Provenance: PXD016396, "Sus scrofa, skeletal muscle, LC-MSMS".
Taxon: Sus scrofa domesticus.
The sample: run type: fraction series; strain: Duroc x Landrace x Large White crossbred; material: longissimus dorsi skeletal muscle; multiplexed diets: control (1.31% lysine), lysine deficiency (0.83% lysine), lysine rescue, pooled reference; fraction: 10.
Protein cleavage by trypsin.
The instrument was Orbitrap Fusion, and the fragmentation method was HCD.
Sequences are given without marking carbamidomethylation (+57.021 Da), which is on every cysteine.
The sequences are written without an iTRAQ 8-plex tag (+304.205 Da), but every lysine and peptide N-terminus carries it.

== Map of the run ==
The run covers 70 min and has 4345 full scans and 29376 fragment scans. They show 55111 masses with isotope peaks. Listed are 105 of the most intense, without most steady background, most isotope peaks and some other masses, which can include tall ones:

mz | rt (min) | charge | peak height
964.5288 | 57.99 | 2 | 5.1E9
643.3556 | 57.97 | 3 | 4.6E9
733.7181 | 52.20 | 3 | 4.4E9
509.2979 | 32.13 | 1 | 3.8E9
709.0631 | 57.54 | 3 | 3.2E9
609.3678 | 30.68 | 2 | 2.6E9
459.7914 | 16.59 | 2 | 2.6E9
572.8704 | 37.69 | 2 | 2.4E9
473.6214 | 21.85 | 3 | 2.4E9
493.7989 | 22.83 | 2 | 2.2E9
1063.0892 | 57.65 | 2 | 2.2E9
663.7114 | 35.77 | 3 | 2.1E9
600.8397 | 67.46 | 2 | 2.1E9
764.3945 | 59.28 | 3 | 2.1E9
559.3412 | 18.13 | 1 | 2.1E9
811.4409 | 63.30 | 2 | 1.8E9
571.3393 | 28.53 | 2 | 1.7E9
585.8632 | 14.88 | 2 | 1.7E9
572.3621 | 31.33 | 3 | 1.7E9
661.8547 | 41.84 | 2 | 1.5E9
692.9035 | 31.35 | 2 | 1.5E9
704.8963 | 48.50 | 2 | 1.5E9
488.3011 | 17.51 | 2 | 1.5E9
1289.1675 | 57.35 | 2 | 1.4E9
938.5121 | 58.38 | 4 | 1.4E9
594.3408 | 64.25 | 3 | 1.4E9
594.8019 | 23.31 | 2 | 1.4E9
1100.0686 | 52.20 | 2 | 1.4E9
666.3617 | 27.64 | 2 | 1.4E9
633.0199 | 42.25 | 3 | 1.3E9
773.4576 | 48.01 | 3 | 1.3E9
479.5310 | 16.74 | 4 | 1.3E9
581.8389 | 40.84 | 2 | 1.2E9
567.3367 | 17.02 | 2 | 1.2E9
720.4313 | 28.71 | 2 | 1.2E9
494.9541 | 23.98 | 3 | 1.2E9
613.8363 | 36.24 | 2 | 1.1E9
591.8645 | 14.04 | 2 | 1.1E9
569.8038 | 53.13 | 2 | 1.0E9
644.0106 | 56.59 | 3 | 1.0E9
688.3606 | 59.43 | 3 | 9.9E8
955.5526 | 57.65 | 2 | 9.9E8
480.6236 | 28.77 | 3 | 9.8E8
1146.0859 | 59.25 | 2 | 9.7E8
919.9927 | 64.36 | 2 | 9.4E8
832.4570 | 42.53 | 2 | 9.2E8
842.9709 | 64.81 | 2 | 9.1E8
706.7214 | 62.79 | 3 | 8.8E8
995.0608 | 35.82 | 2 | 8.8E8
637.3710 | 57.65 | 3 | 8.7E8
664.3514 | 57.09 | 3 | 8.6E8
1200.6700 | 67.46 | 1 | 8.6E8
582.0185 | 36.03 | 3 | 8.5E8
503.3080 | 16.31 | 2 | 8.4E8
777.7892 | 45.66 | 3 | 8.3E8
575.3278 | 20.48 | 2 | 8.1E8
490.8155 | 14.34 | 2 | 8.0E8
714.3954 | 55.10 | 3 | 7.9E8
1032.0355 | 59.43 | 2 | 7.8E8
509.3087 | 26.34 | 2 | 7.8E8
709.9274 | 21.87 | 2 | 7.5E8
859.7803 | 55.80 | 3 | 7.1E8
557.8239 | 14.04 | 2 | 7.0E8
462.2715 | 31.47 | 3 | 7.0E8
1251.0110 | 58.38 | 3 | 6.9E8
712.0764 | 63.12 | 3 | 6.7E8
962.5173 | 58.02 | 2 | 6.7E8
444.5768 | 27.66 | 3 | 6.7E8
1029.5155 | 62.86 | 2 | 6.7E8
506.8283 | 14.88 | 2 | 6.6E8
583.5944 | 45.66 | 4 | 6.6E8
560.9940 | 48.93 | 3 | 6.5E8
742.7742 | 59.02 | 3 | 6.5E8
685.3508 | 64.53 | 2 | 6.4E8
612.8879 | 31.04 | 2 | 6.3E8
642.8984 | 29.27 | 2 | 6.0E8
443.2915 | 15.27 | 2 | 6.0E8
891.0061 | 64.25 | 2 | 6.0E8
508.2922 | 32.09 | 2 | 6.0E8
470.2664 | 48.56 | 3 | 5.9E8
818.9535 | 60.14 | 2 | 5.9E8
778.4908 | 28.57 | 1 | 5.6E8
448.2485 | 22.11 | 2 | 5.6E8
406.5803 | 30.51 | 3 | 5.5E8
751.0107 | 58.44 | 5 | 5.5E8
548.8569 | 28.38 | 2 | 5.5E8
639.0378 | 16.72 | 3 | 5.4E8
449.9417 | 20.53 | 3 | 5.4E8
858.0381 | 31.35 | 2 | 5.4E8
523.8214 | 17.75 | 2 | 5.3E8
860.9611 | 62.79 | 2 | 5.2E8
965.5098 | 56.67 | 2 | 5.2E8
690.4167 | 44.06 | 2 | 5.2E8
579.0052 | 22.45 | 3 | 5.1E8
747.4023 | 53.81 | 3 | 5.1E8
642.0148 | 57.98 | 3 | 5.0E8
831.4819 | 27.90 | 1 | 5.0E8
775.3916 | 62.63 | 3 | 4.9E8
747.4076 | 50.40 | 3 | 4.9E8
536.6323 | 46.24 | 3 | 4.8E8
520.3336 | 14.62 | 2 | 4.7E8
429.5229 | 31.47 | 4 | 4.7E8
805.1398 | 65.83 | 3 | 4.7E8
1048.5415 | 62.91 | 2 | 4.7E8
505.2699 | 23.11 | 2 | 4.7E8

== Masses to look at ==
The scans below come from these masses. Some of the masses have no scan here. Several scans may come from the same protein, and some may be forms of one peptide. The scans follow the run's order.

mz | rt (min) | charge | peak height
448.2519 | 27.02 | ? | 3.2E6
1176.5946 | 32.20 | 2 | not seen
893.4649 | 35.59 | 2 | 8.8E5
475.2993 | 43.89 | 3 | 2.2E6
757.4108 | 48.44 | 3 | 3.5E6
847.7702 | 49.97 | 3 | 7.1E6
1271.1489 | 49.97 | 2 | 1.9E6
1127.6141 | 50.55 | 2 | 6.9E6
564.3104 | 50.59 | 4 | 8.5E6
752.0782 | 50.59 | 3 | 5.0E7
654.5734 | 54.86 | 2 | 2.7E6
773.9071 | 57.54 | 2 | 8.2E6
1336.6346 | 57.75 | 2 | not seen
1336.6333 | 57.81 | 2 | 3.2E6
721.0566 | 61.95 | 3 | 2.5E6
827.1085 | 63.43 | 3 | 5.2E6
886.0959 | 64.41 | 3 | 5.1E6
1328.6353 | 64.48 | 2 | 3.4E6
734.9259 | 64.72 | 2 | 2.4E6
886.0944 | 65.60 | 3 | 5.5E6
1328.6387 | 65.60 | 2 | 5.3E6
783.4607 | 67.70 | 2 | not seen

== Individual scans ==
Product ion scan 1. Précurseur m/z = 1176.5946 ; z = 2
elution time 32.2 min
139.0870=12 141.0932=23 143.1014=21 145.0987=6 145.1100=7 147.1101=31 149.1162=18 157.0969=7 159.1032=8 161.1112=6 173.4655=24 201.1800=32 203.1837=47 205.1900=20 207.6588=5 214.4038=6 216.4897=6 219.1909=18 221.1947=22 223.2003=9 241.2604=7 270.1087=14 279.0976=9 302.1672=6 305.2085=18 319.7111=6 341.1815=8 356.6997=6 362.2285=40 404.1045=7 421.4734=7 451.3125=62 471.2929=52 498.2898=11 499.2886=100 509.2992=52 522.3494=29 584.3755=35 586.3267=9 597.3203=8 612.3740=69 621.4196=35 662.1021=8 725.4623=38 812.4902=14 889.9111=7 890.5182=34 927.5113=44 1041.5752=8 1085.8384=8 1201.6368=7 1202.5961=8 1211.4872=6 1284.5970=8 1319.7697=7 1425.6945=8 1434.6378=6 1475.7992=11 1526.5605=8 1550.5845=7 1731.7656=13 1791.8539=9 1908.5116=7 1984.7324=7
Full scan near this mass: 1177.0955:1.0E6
Top hit: GHIISDGGCTCPGDVAK, probability 0.99
Fragment ions: {"b2+": 499.2886, "b3+": 612.3740, "y1+": 451.3125, "a2+": 471.2929, "b6+": 927.5113, "b1+": 362.2285, "b4+": 725.4623, "y3+": 621.4196, "a3+": 584.3755, "y6+": 890.5182, "y2+": 522.3494, "cleaved tag": 305.2085, "internal PGD": 270.1087, "b5+": 812.4902, "b14+": 1731.7656, "b8+": 1041.5752}

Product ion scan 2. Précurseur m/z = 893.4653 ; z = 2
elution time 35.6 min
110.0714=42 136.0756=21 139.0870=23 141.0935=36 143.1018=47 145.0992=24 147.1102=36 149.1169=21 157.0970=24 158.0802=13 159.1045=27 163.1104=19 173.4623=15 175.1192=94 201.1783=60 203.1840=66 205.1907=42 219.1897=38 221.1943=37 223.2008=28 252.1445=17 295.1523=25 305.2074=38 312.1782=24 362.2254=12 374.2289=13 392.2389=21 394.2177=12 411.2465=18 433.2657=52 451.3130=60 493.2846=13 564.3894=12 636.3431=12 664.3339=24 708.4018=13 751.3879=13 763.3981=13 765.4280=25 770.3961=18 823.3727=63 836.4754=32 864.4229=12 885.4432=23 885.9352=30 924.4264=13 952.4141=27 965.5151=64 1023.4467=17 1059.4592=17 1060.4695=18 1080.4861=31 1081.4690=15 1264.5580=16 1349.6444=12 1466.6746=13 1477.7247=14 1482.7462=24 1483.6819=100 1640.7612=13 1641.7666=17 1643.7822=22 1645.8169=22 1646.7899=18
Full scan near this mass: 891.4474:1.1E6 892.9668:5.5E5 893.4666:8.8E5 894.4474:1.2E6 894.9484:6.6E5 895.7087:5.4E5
Top hit: STYNCEYIK, probability 0.90
Fragment ions: {"y1+": 451.3130, "cleaved tag": 305.2074, "immonium Y": 136.0756, "b1+": 392.2389, "b6+ 13C": 1060.4695, "b4+": 770.3961, "b6+": 1059.4592, "b2+": 493.2846, "y2+": 564.3894}

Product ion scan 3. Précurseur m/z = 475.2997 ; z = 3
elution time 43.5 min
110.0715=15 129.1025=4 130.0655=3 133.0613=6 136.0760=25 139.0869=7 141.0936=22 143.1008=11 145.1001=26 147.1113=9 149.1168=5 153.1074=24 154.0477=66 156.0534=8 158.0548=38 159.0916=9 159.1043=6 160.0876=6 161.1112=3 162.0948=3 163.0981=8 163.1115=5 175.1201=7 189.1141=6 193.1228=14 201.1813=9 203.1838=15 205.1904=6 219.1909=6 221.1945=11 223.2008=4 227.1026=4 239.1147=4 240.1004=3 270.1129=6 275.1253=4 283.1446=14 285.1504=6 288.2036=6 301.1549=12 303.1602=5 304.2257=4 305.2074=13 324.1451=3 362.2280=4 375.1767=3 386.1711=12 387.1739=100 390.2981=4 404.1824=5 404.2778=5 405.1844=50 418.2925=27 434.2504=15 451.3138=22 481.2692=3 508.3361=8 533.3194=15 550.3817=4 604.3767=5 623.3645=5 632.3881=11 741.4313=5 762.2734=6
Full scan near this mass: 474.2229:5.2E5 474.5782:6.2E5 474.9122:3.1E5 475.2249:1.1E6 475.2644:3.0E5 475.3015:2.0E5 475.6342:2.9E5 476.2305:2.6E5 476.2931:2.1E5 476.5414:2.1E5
Top hit: EVVLEVK, probability 0.60
Fragment ions: {"y1+": 451.3138, "b2+": 533.3194, "b1+": 434.2504, "cleaved tag": 305.2074, "b3+": 632.3881, "y2+": 550.3817}

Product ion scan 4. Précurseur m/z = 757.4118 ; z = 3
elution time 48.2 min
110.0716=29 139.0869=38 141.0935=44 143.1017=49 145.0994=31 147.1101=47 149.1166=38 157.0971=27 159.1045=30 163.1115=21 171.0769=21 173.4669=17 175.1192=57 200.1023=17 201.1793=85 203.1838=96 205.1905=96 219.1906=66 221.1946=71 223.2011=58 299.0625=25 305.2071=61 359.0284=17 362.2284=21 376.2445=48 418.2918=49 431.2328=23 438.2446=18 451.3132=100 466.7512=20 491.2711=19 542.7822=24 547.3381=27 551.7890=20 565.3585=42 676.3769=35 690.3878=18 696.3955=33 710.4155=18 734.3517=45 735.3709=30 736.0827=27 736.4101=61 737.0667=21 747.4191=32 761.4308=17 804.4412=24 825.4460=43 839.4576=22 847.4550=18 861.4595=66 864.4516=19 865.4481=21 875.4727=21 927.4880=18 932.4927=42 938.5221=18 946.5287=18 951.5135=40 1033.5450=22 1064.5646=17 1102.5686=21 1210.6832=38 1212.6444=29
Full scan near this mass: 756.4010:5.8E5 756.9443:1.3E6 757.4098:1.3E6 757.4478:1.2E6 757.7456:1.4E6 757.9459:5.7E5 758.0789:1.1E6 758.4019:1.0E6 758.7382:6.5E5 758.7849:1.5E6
Top hit: GQEDLKEQLAM(ox)VER, probability 0.90
Fragment ions: {"y1+": 175.1192, "b4+": 734.3517, "b7-NH3++": 696.3955, "precursor-CH4SO+++": 736.0827, "b1+": 362.2284, "b5+": 847.4550, "y8-CH4SO+": 927.4880}
Apparently also in the isolation window: LEEAGGASSVQIEMNK (3+, m/z 757.74): b2+ 547.3381, y2+ 565.3585, b3+ 676.3769, b4+ 747.4191, b5+ 804.4412, y4+ 825.4460, b6+ 861.4595, b7+ 932.4927, y5+ 938.5221

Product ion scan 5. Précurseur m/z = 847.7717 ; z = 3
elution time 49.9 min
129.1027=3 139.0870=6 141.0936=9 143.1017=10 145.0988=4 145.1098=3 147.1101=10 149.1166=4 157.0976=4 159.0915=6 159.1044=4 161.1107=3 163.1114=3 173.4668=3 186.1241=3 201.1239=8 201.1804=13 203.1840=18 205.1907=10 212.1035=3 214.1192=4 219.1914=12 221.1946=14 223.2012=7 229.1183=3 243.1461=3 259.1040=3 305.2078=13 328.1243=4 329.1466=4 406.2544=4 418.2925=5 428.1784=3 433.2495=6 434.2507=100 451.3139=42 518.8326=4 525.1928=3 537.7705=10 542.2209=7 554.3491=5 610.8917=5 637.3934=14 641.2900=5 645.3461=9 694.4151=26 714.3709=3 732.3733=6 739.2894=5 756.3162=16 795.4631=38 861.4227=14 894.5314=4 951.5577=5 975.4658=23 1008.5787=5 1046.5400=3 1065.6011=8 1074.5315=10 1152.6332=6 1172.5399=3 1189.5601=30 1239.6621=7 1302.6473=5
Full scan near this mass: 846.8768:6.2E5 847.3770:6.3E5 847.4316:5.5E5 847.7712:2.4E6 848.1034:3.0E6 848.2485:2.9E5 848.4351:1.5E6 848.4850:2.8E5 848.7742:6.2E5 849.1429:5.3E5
Top hit: EPNSENVDISSGGGVTGWK, probability 0.99
Fragment ions: {"b1+": 434.2507, "y1+": 451.3139, "y4+": 795.4631, "b8+": 1189.5601, "y3+": 694.4151, "b6+": 975.4658, "y2+": 637.3934, "b5+": 861.4227, "b7+": 1074.5315, "b3+": 645.3461, "internal IS": 201.1239, "y8+": 1065.6011, "internal PNSEN": 542.2209, "y10+": 1239.6621, "b4+": 732.3733, "immonium W": 159.0915, "y9+": 1152.6332, "y7+": 1008.5787, "b9+": 1302.6473, "y6+": 951.5577, "internal PNSENV": 641.2900, "internal GV": 157.0976, "internal NVD": 329.1466, "internal NV": 214.1192, "y5+": 894.5314, "a1+": 406.2544, "b8-NH3+": 1172.5399, "internal PN": 212.1035, "internal PNSE": 428.1784, "internal SGGG": 259.1040, "b4-H2O+": 714.3709, "internal GV-CO": 129.1027, "internal DI": 229.1183, "internal NV-CO": 186.1241, "a7+": 1046.5400}

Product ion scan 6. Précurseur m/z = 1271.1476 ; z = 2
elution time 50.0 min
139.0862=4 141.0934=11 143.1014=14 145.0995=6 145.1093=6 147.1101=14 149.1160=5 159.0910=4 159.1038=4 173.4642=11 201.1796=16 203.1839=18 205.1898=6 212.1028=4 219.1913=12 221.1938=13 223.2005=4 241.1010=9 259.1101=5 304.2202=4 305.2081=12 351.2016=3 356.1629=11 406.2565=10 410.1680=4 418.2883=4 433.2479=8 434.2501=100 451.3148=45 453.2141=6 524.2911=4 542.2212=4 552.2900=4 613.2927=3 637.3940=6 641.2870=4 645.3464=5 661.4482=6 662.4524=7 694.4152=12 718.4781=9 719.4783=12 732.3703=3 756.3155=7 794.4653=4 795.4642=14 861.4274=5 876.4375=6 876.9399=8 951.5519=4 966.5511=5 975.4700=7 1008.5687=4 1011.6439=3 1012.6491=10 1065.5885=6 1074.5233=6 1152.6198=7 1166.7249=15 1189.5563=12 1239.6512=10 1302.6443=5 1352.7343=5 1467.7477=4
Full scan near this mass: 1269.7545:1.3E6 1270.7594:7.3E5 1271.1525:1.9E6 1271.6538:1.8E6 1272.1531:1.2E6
The same neutral mass as scan 5, in a different charge state and at about the same time. The peaks in common include scan 5's y2+, y3+, y4+, y6+, y7+, y8+, y9+ and y10+.
Top hit: EPNSENVDISSGGGVTGWK, probability 0.99
Fragment ions: {"b1+": 434.2501, "y1+": 451.3148, "y4+": 795.4642, "y3+": 694.4152, "cleaved tag": 305.2081, "b8+": 1189.5563, "y10+": 1239.6512, "a1+": 406.2565, "b6+": 975.4700, "y9+": 1152.6198, "y8+": 1065.5885, "b7+": 1074.5233, "y2+": 637.3940, "b9+": 1302.6443, "y11+": 1352.7343, "b5+": 861.4274, "b3+": 645.3464, "y12+": 1467.7477, "internal PNSENV": 641.2870, "internal PN": 212.1028, "immonium W": 159.0910, "y6+": 951.5519, "y7+": 1008.5687, "b4+": 732.3703}

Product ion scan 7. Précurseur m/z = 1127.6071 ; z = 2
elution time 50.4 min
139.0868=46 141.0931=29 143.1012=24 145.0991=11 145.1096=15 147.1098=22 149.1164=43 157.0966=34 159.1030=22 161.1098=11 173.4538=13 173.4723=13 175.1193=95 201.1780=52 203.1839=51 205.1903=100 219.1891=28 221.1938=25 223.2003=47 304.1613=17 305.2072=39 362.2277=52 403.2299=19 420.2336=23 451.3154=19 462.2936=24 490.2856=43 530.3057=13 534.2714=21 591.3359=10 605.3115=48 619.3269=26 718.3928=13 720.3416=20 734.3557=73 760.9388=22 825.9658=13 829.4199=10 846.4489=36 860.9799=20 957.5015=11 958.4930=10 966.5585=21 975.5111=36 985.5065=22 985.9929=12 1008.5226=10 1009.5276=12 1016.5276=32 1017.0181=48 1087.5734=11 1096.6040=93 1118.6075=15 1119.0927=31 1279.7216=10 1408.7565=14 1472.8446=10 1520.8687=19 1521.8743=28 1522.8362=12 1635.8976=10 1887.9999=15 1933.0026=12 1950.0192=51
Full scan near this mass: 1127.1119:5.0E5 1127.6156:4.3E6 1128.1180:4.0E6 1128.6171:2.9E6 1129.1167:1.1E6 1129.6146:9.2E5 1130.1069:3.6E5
Against scan 4, the neutral mass is about 16.01 Da lighter. The peaks in common include that scan's b1+, b4+ and y1+.
Top hit: GQEDLKEQLAMVER, probability 0.98
Fragment ions: {"y1+": 175.1193, "b4+": 734.3557, "b1+": 362.2277, "y5+": 605.3115, "b2+": 490.2856, "y7+": 846.4489, "y8+": 975.5111, "precursor-NH3++": 1119.0927, "y10+ 13C": 1521.8743, "b3+": 619.3269, "a2+": 462.2936, "y10++": 760.9388, "y4+": 534.2714, "b10++": 860.9799, "y3+": 403.2299, "y10+": 1520.8687, "y2+": 304.1613, "precursor-H2O++": 1118.6075, "y6+": 718.3928, "b5-H2O+": 829.4199, "a3+": 591.3359, "b6+": 1279.7216, "y11+": 1635.8976}

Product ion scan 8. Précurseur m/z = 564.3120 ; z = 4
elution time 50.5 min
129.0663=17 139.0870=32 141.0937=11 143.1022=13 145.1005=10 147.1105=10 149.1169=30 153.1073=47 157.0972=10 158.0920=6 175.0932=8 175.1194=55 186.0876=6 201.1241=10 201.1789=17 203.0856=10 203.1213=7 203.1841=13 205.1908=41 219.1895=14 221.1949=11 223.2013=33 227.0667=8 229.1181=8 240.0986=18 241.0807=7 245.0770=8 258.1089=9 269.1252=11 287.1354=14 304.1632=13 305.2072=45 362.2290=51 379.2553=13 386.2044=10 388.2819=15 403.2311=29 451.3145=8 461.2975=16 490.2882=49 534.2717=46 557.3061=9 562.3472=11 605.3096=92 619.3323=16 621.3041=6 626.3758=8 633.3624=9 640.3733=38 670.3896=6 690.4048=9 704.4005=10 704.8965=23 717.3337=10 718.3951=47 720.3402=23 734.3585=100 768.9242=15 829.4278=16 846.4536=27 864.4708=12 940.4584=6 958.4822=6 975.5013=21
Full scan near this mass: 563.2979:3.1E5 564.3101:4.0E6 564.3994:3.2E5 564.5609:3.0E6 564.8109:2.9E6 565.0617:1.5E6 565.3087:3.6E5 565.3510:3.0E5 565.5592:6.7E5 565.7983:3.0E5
Same neutral mass as scan 7, in a different charge state and at about the same time. Shared peaks include that scan's y1+, y2+, y3+, y4+, y5+, y6+, y7+ and y8+.
Top hit: GQEDLKEQLAMVER, probability 0.99
Fragment ions: {"b4+": 734.3585, "y5+": 605.3096, "y1+": 175.1194, "b1+": 362.2290, "b2+": 490.2882, "y6+": 718.3951, "y4+": 534.2717, "b6++": 640.3733, "y3+": 403.2311, "y7+": 846.4536, "b7++": 704.8965, "y8+": 975.5013, "internal QE-H2O": 240.0986, "b5-H2O+": 829.4278, "b3+": 619.3323, "b8++": 768.9242, "y2-NH3+": 287.1354, "y2+": 304.1632, "internal KE": 562.3472, "y9++": 704.4005, "internal AM": 203.0856, "internal DL-CO": 201.1241, "b4-NH3+": 717.3337, "y3-NH3+": 386.2044, "internal KEQ": 690.4048, "internal QE": 258.1089, "internal DL": 229.1181, "internal ED-H2O": 227.0667, "internal ED": 245.0770, "y1-NH3+": 158.0920, "y8-NH3+": 958.4822}

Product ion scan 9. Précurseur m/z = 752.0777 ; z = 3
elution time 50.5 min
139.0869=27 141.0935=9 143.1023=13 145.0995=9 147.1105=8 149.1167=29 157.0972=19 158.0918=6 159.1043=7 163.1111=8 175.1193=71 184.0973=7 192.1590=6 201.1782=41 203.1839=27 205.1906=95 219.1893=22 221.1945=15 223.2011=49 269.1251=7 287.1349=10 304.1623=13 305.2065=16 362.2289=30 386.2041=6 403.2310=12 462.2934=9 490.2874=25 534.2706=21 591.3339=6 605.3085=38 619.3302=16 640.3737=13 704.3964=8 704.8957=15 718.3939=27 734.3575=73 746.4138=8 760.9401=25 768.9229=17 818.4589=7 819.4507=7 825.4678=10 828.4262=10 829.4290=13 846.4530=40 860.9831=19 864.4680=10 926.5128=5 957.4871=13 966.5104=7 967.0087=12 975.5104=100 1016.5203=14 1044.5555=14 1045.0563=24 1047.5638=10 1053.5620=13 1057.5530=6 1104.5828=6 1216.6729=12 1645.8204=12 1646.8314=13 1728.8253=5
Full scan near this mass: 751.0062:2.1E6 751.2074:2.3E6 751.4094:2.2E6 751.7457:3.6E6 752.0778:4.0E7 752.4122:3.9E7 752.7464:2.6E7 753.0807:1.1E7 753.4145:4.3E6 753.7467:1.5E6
The same neutral mass as scan 8, at another charge and at about the same time. Shared peaks include scan 8's y2+, y3+, y4+, y5+, y6+, y7+, y8+ and y9++.
Top hit: GQEDLKEQLAMVER, probability 0.99
Fragment ions: {"y8+": 975.5104, "b4+": 734.3575, "y1+": 175.1193, "y7+": 846.4530, "y5+": 605.3085, "b1+": 362.2289, "y6+": 718.3939, "b2+": 490.2874, "y10++": 760.9401, "y4+": 534.2706, "b10++": 860.9831, "b8++": 768.9229, "b3+": 619.3302, "b7++": 704.8957, "y2+": 304.1623, "b5-H2O+": 829.4290, "b6++": 640.3737, "y8-H2O+": 957.4871, "y3+": 403.2310, "b9++": 825.4678, "y7-H2O+": 828.4262, "y2-NH3+": 287.1349, "a2+": 462.2934, "precursor-NH3+++": 746.4138, "y9++": 704.3964, "y11++": 818.4589, "y3-NH3+": 386.2041, "a3+": 591.3339, "y1-NH3+": 158.0918, "b11++": 926.5128}

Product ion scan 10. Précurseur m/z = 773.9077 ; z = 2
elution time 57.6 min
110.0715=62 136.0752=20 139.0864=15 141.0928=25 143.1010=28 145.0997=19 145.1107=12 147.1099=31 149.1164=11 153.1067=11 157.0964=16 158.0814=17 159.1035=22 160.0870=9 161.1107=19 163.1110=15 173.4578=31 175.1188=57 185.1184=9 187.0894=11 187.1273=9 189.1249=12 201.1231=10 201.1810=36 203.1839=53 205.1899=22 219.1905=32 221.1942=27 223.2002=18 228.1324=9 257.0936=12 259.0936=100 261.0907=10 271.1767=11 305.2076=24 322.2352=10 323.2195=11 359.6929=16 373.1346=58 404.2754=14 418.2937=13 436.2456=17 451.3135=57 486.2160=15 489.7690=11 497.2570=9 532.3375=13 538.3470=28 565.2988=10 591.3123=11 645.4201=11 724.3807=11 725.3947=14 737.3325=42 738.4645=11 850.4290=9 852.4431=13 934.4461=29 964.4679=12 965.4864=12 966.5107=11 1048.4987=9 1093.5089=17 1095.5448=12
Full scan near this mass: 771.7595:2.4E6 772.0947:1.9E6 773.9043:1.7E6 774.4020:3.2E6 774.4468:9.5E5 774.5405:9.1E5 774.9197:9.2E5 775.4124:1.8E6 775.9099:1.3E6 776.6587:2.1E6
Top hit: no peptide assigned

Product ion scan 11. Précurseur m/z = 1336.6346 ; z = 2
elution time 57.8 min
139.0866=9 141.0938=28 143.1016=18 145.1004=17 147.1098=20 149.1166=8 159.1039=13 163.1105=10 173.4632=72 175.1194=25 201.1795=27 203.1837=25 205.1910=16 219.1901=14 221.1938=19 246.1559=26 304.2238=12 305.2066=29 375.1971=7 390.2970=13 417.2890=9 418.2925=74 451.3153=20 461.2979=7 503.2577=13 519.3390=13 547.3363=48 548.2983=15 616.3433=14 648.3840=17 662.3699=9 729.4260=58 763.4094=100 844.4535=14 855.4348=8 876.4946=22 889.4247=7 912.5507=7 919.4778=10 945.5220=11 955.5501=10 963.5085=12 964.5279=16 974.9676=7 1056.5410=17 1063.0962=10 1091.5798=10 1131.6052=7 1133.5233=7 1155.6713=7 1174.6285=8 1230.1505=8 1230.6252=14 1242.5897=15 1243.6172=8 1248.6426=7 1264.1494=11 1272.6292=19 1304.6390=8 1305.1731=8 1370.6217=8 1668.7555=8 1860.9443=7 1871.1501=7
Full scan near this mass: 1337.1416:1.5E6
Top hit: LETDISQM(ox)QGEM(ox)EDILQEAR, probability 0.99
Fragment ions: {"b4+": 763.4094, "b1+": 418.2925, "y6+": 729.4260, "b2+": 547.3363, "y2+": 246.1559, "y1+": 175.1194, "b5+": 876.4946, "b3+": 648.3840, "y11-CH4SO+": 1242.5897, "y7+": 844.4535, "y5+": 616.3433, "y4+": 503.2577, "a2+": 519.3390, "a1+": 390.2970, "b6-H2O+": 945.5220, "b7+": 1091.5798, "precursor-CH4SO++": 1304.6390, "b8-CH4SO+": 1174.6285, "y3+": 375.1971}

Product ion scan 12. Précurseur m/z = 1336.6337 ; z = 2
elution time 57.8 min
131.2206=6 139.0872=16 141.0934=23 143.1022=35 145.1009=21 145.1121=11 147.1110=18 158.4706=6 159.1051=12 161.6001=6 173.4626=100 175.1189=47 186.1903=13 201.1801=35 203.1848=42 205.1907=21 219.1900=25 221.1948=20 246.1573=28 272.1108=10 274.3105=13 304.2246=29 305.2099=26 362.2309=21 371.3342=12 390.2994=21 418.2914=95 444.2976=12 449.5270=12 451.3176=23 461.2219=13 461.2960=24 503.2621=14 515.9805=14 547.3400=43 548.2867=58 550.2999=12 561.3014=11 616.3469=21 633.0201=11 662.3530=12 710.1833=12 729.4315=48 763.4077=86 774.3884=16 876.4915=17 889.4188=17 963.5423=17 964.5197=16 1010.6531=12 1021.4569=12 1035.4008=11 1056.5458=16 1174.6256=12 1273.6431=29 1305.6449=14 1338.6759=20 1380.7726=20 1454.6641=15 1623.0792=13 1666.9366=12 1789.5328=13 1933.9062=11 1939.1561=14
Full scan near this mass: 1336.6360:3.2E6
The same precursor as scan 11 and at about the same time. The peaks in common include scan 11's b2+, b4+, b5+, y1+, y2+, y4+, y5+ and y6+.
Top hit: LETDISQM(ox)QGEM(ox)EDILQEAR, probability 0.99
Fragment ions: {"b1+": 418.2914, "b4+": 763.4077, "y6+": 729.4315, "y1+": 175.1189, "b2+": 547.3400, "y2+": 246.1573, "y5+": 616.3469, "a1+": 390.2994, "b6+": 963.5423, "b5+": 876.4915, "y4+": 503.2621, "b8-CH4SO+": 1174.6256}

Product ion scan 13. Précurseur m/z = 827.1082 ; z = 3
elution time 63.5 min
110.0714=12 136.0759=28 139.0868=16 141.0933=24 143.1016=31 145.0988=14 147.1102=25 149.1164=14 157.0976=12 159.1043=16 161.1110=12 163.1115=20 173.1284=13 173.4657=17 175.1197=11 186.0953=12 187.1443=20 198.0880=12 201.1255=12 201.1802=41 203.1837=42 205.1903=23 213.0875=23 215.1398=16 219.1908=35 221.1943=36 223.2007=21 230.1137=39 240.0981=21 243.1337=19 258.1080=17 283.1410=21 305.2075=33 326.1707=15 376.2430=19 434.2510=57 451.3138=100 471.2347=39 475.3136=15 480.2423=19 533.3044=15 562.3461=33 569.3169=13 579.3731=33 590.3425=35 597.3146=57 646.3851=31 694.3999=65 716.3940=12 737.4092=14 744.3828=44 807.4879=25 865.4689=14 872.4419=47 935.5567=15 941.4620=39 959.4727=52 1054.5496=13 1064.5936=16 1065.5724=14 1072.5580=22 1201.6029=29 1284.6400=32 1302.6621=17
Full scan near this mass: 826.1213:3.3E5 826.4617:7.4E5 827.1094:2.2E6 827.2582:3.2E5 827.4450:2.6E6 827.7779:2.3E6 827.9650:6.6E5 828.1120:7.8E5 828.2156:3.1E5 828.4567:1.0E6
Top hit: EYFQSLETIEQIDQK, probability 0.99
Fragment ions: {"y1+": 451.3138, "y3+": 694.3999, "b1+": 434.2510, "b2+": 597.3146, "b5+": 959.4727, "b4+": 872.4419, "b3+": 744.3828, "internal EQ-CO": 230.1137, "b5-H2O+": 941.4620, "y2-NH3+": 562.3461, "y2+": 579.3731, "b8-H2O+": 1284.6400, "b7+": 1201.6029, "immonium Y": 136.0759, "y4+": 807.4879, "b6+": 1072.5580, "internal EQ-H2O": 240.0981, "internal TI-CO": 187.1443, "internal LE": 243.1337, "internal EQ": 258.1080, "b8+": 1302.6621, "internal TI": 215.1398, "y6+": 1064.5936, "y5+": 935.5567, "a2+": 569.3169, "b6-H2O+": 1054.5496, "a3+": 716.3940}

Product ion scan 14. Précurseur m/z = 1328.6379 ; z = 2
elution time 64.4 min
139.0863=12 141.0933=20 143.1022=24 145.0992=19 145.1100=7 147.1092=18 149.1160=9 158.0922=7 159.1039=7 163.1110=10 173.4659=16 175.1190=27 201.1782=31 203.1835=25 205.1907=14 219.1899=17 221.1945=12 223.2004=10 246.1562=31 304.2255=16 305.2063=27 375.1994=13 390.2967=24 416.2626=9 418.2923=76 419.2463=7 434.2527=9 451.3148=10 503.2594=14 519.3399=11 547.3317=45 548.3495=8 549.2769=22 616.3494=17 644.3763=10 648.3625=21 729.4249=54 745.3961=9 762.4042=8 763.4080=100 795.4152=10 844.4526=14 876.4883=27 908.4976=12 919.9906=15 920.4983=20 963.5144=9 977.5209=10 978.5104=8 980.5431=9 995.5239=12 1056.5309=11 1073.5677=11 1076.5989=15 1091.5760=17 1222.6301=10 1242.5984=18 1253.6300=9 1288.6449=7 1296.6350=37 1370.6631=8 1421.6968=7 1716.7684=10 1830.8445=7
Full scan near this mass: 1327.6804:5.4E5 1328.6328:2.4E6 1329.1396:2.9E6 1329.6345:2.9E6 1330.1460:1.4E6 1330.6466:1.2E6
Compared with scan 12, this peptide measures about 15.99 Da lighter. Recurring here: that scan's b2+, b4+, b5+, y1+, y2+, y4+, y5+ and y6+.
Top hit: LETDISQMQGEM(ox)EDILQEAR, probability 0.90 or LETDISQM(ox)QGEMEDILQEAR, probability 0.05
Too few site-determining ions to place the modification firmly.
Fragment ions for the first candidate: {"b4+": 763.4080, "b1+": 418.2923, "y6+": 729.4249, "b2+": 547.3317, "precursor-CH4SO++": 1296.6350, "y2+": 246.1562, "b5+": 876.4883, "y1+": 175.1190, "a1+": 390.2967, "y11-CH4SO+": 1242.5984, "y5+": 616.3494, "b7+": 1091.5760, "y7+": 844.4526, "y4+": 503.2594, "y3+": 375.1994, "b7-H2O+": 1073.5677, "y9-CH4SO+": 1056.5309, "a2+": 519.3399, "b8+": 1222.6301, "b4-H2O+": 745.3961, "b6+": 963.5144, "y12-CH4SO+": 1370.6631, "y1-NH3+": 158.0922}

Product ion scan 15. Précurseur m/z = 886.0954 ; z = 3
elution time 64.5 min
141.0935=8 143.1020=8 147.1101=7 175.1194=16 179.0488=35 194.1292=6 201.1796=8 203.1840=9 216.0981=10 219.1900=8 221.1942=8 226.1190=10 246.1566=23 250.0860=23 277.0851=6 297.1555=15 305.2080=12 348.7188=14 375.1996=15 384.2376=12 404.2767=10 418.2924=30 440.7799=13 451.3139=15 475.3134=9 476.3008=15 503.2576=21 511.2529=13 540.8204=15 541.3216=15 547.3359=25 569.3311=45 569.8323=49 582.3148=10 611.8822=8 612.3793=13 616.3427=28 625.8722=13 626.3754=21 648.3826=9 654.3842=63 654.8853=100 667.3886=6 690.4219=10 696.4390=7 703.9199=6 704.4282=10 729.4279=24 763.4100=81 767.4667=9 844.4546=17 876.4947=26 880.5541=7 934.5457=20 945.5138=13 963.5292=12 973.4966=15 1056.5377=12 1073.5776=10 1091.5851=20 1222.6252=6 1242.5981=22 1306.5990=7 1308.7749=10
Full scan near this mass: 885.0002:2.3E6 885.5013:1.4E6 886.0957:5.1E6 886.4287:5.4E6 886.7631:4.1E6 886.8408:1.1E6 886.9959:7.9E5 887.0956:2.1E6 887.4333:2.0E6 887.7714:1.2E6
The same neutral mass as scan 14, at another charge and at about the same time. The peaks in common include scan 14's b8+, y1+, y2+, y3+, y4+, y5+, y6+ and y7+.
Top hit: LETDISQMQGEM(ox)EDILQEAR, probability 0.98
Fragment ions: {"b4+": 763.4100, "b1+": 418.2924, "y5+": 616.3427, "b5+": 876.4947, "b2+": 547.3359, "y6+": 729.4279, "y2+": 246.1566, "y11-CH4SO+": 1242.5981, "y4+": 503.2576, "b7+": 1091.5851, "y7+": 844.4546, "y1+": 175.1194, "y8+": 973.4966, "y3+": 375.1996, "b6-H2O+": 945.5138, "b6+": 963.5292, "y9-CH4SO+": 1056.5377, "b7-H2O+": 1073.5776, "b3+": 648.3826, "y11+": 1306.5990, "b8+": 1222.6252}

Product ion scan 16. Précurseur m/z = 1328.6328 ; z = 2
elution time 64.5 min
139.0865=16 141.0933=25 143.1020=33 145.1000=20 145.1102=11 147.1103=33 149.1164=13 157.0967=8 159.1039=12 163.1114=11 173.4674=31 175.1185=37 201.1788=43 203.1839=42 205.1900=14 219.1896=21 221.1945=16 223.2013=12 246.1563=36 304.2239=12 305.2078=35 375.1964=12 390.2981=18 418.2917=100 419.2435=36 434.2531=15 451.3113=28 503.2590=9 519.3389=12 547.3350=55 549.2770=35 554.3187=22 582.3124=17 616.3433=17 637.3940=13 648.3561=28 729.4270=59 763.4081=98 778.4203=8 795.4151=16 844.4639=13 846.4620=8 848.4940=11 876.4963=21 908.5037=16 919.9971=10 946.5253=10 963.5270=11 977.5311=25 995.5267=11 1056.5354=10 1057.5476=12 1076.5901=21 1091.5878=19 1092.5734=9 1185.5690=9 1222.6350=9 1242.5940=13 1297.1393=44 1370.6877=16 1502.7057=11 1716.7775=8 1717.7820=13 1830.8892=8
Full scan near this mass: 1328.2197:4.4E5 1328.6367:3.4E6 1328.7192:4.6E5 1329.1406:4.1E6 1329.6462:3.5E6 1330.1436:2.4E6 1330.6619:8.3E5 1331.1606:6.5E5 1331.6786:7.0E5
Same precursor as scan 14 and at about the same time. The peaks in common include that scan's b8+, y1+, y2+, y3+, y4+, y5+, y6+ and y7+.
Top hit: LETDISQMQGEM(ox)EDILQEAR, probability 0.75 or LETDISQM(ox)QGEMEDILQEAR, probability 0.20
Too few site-determining ions to place the modification firmly.
Fragment ions for the first candidate: {"b1+": 418.2917, "b4+": 763.4081, "y6+": 729.4270, "b2+": 547.3350, "y1+": 175.1185, "y2+": 246.1563, "b5+": 876.4963, "b7+": 1091.5878, "a1+": 390.2981, "y5+": 616.3433, "y7+": 844.4639, "y15-CH4SO+ 13C": 1717.7820, "y11-CH4SO+": 1242.5940, "y3+": 375.1964, "a2+": 519.3389, "y9-CH4SO+ 13C": 1057.5476, "b6+": 963.5270, "y9-CH4SO+": 1056.5354, "b8+": 1222.6350, "y4+": 503.2590, "y10-CH4SO+": 1185.5690, "y15-CH4SO+": 1716.7775}

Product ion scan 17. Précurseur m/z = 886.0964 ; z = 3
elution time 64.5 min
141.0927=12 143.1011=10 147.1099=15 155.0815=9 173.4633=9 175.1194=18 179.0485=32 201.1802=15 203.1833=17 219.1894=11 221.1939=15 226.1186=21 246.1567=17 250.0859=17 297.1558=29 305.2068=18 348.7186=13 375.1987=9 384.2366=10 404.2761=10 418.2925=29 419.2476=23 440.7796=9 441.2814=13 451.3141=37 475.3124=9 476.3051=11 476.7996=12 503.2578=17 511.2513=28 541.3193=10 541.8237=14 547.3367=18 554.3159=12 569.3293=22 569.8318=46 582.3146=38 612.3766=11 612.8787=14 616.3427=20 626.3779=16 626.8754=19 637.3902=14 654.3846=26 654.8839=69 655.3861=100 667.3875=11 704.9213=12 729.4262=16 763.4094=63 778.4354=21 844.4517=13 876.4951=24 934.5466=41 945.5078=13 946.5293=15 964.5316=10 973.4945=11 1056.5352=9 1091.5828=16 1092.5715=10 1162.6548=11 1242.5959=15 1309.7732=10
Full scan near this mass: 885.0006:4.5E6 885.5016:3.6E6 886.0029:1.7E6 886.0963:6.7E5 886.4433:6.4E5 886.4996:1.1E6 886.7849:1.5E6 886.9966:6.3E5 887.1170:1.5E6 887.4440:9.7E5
Same precursor as scan 15 and at about the same time. Shared peaks include scan 15's y1+, y2+, y3+, y4+, y5+, y6+, y7+ and y8+.
Top hit: LETDISQMQGEM(ox)EDILQEAR, probability 0.60 or LETDISQM(ox)QGEMEDILQEAR, probability 0.35
Too few site-determining ions to place the modification firmly.
Fragment ions for the first candidate: {"b4+": 763.4094, "b1+": 418.2925, "b5+": 876.4951, "y5+": 616.3427, "b2+": 547.3367, "y1+": 175.1194, "y4+": 503.2578, "y2+": 246.1567, "y6+": 729.4262, "b7+": 1091.5828, "y11-CH4SO+": 1242.5959, "b6-H2O+": 945.5078, "y7+": 844.4517, "y8+": 973.4945, "y9-CH4SO+": 1056.5352, "y3+": 375.1987}

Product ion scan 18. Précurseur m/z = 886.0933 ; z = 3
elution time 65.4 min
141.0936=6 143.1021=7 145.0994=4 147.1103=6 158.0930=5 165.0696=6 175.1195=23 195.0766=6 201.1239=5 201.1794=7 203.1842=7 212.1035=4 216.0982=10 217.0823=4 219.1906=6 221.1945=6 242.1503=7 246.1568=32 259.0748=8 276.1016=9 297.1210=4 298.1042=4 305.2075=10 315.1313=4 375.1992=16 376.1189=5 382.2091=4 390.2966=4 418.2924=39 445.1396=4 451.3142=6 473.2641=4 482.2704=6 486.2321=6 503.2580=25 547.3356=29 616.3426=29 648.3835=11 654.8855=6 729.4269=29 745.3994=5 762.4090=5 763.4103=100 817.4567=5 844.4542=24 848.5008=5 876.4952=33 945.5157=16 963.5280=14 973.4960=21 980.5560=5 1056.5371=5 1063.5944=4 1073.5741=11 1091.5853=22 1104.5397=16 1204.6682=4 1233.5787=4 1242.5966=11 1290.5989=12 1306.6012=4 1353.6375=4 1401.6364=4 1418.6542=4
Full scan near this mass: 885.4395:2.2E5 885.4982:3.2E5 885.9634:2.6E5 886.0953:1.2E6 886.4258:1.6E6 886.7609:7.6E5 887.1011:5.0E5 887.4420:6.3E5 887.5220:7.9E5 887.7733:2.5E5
The same neutral mass as scan 14, at another charge. A modification may sit on another residue here, which would move the fragments between the two sites. The peaks in common include scan 14's b7+, y1+, y2+, y3+, y4+, y5+, y6+ and y7+.
Top hit: LETDISQM(ox)QGEMEDILQEAR, probability 0.99
Fragment ions: {"b4+": 763.4103, "b1+": 418.2924, "b5+": 876.4952, "y2+": 246.1568, "y6+": 729.4269, "y5+": 616.3426, "b2+": 547.3356, "y4+": 503.2580, "y7+": 844.4542, "y1+": 175.1195, "b7+": 1091.5853, "y8+": 973.4960, "y3+": 375.1992, "y9+": 1104.5397, "b6-H2O+": 945.5157, "b6+": 963.5280, "y11+": 1290.5989, "b7-H2O+": 1073.5741, "b3+": 648.3835, "internal SQ": 216.0982, "internal QM(ox)": 276.1016, "internal LQ": 242.1503, "y4-NH3+": 486.2321, "y1-NH3+": 158.0930, "b4-H2O+": 745.3994, "a5+": 848.5008, "internal IS": 201.1239, "internal MED": 376.1189, "a1+": 390.2966, "y10+": 1233.5787, "internal QGE": 315.1313, "a7+": 1063.5944, "y12-NH3+": 1401.6364, "y12+": 1418.6542, "internal TD": 217.0823, "internal QGE-H2O": 297.1210}

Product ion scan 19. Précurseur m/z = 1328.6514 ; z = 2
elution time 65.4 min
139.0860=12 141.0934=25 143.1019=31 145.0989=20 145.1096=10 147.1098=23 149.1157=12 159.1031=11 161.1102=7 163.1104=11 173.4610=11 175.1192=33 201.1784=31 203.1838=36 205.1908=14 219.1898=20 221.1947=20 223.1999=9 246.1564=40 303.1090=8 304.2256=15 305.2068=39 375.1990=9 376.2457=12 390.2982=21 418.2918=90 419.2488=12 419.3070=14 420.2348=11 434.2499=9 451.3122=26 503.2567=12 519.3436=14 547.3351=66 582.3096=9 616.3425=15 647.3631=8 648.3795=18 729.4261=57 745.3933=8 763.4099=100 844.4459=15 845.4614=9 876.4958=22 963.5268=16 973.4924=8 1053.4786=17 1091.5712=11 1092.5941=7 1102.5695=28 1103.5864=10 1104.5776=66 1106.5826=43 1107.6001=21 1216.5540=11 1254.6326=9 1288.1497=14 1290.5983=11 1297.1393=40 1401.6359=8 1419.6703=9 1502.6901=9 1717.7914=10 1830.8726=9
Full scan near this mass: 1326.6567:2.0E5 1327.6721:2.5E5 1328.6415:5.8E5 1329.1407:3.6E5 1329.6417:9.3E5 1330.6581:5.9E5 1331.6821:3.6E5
Same neutral mass as scan 15, at another charge. A modification may sit on another residue here, which would move the fragments between the two sites. Recurring here: scan 15's y1+, y2+, y3+, y4+, y5+, y6+, y7+ and y8+.
Top hit: LETDISQM(ox)QGEMEDILQEAR, probability 0.90
Fragment ions: {"b4+": 763.4099, "b1+": 418.2918, "b2+": 547.3351, "y6+": 729.4261, "y2+": 246.1564, "y1+": 175.1192, "b5+": 876.4958, "a1+": 390.2982, "b3+": 648.3795, "b6+": 963.5268, "y7+": 844.4459, "y5+": 616.3425, "a2+": 519.3436, "y4+": 503.2567, "y11+": 1290.5983, "b7+": 1091.5712, "y10-NH3+": 1216.5540, "y3+": 375.1990, "y8+": 973.4924, "b4-H2O+": 745.3933, "y12-NH3+": 1401.6359}

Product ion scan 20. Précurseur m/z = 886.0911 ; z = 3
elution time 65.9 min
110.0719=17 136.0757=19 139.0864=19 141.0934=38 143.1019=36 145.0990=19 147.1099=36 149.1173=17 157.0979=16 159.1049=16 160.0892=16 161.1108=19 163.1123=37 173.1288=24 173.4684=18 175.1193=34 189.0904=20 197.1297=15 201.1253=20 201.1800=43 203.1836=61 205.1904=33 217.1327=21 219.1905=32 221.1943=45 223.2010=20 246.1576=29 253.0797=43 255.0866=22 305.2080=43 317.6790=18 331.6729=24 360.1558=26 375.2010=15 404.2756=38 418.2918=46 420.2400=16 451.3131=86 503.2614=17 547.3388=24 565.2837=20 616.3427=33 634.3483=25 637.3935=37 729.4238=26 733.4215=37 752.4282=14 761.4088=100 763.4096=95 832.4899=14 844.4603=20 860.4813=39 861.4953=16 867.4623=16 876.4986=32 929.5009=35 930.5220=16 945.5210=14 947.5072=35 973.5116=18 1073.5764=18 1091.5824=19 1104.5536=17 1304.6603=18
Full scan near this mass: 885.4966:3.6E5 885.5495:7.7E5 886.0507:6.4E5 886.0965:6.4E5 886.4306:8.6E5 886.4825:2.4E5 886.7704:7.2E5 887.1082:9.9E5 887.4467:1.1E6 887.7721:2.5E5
Same precursor as scan 18. Recurring here: that scan's y2+, y3+, y4+, y5+, y6+, y7+, y8+ and y9+.
Top hit: LETDISQM(ox)QGEMEDILQEAR, probability 0.80 or LETDISQMQGEM(ox)EDILQEAR, probability 0.20
Too few site-determining ions to place the modification firmly.
Fragment ions for the first candidate: {"b4+": 763.4096, "b1+": 418.2918, "y1+": 175.1193, "y5+": 616.3427, "b5+": 876.4986, "y2+": 246.1576, "y6+": 729.4238, "b2+": 547.3388, "y7+": 844.4603, "b7+": 1091.5824, "y8+": 973.5116, "b7-H2O+": 1073.5764, "y4+": 503.2614, "y9+": 1104.5536, "y3+": 375.2010, "b6-H2O+": 945.5210}

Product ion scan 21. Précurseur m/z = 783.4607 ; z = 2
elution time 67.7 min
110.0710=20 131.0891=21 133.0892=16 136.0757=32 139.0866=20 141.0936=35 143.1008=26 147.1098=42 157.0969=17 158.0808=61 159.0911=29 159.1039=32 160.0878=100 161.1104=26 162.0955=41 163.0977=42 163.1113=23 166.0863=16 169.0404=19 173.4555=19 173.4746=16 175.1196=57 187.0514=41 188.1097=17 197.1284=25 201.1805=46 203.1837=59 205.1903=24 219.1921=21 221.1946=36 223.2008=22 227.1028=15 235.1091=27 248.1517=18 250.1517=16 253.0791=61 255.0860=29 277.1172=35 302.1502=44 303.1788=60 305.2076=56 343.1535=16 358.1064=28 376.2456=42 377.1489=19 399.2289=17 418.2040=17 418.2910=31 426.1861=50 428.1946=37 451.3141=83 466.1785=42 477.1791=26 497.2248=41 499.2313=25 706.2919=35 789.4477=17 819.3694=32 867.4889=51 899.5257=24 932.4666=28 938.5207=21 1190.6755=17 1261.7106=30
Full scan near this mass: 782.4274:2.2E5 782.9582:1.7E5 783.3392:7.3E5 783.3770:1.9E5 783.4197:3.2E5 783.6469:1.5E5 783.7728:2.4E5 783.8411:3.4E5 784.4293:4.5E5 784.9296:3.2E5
Top hit: unknown

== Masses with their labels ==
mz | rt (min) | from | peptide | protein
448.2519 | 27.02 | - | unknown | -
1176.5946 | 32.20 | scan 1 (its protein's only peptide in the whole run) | GHIISDGGCTCPGDVAK | GMPR (rests on one peptide)
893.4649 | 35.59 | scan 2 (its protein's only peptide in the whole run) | STYNCEYIK | NAD(P)(+)--arginine ADP-ribosyltransferase (A0A8D1WFF8) (rests on one peptide)
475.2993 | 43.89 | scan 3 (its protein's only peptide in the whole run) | EVVLEVK (uncertain) | SNTA1, if the peptide is right (rests on one peptide)
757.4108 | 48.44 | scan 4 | GQEDLKEQLAM(ox)VER | MYH2
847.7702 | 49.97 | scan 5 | EPNSENVDISSGGGVTGWK | RAB10
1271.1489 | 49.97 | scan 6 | EPNSENVDISSGGGVTGWK | RAB10
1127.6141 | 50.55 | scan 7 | GQEDLKEQLAMVER | MYH2
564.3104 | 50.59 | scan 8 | GQEDLKEQLAMVER | MYH2
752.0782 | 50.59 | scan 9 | GQEDLKEQLAMVER | MYH2
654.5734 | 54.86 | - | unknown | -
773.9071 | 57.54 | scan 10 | unknown | -
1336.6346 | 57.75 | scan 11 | LETDISQM(ox)QGEM(ox)EDILQEAR | MYH2
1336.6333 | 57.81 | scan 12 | LETDISQM(ox)QGEM(ox)EDILQEAR | MYH2
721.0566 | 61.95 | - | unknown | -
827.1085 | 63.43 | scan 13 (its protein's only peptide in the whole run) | EYFQSLETIEQIDQK | Ig-like domain-containing protein (A0A8D2BNP2) (rests on one peptide)
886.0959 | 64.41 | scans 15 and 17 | LETDISQMQGEM(ox)EDILQEAR | MYH2
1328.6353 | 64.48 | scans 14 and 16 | LETDISQMQGEM(ox)EDILQEAR (site uncertain) | MYH2
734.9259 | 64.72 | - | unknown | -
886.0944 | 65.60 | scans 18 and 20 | LETDISQM(ox)QGEMEDILQEAR | MYH2
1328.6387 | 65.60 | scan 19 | LETDISQM(ox)QGEMEDILQEAR | MYH2
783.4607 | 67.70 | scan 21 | unknown | -

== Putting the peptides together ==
- Scans 4, 7, 8, 9, 11, 12, 14, 15, 16, 17, 18, 19 and 20: 2 peptides of Myosin-2 (MYH2, Q9TV63). These scans cover residues 1667-1680 and 1734-1753 of its 1939 residues.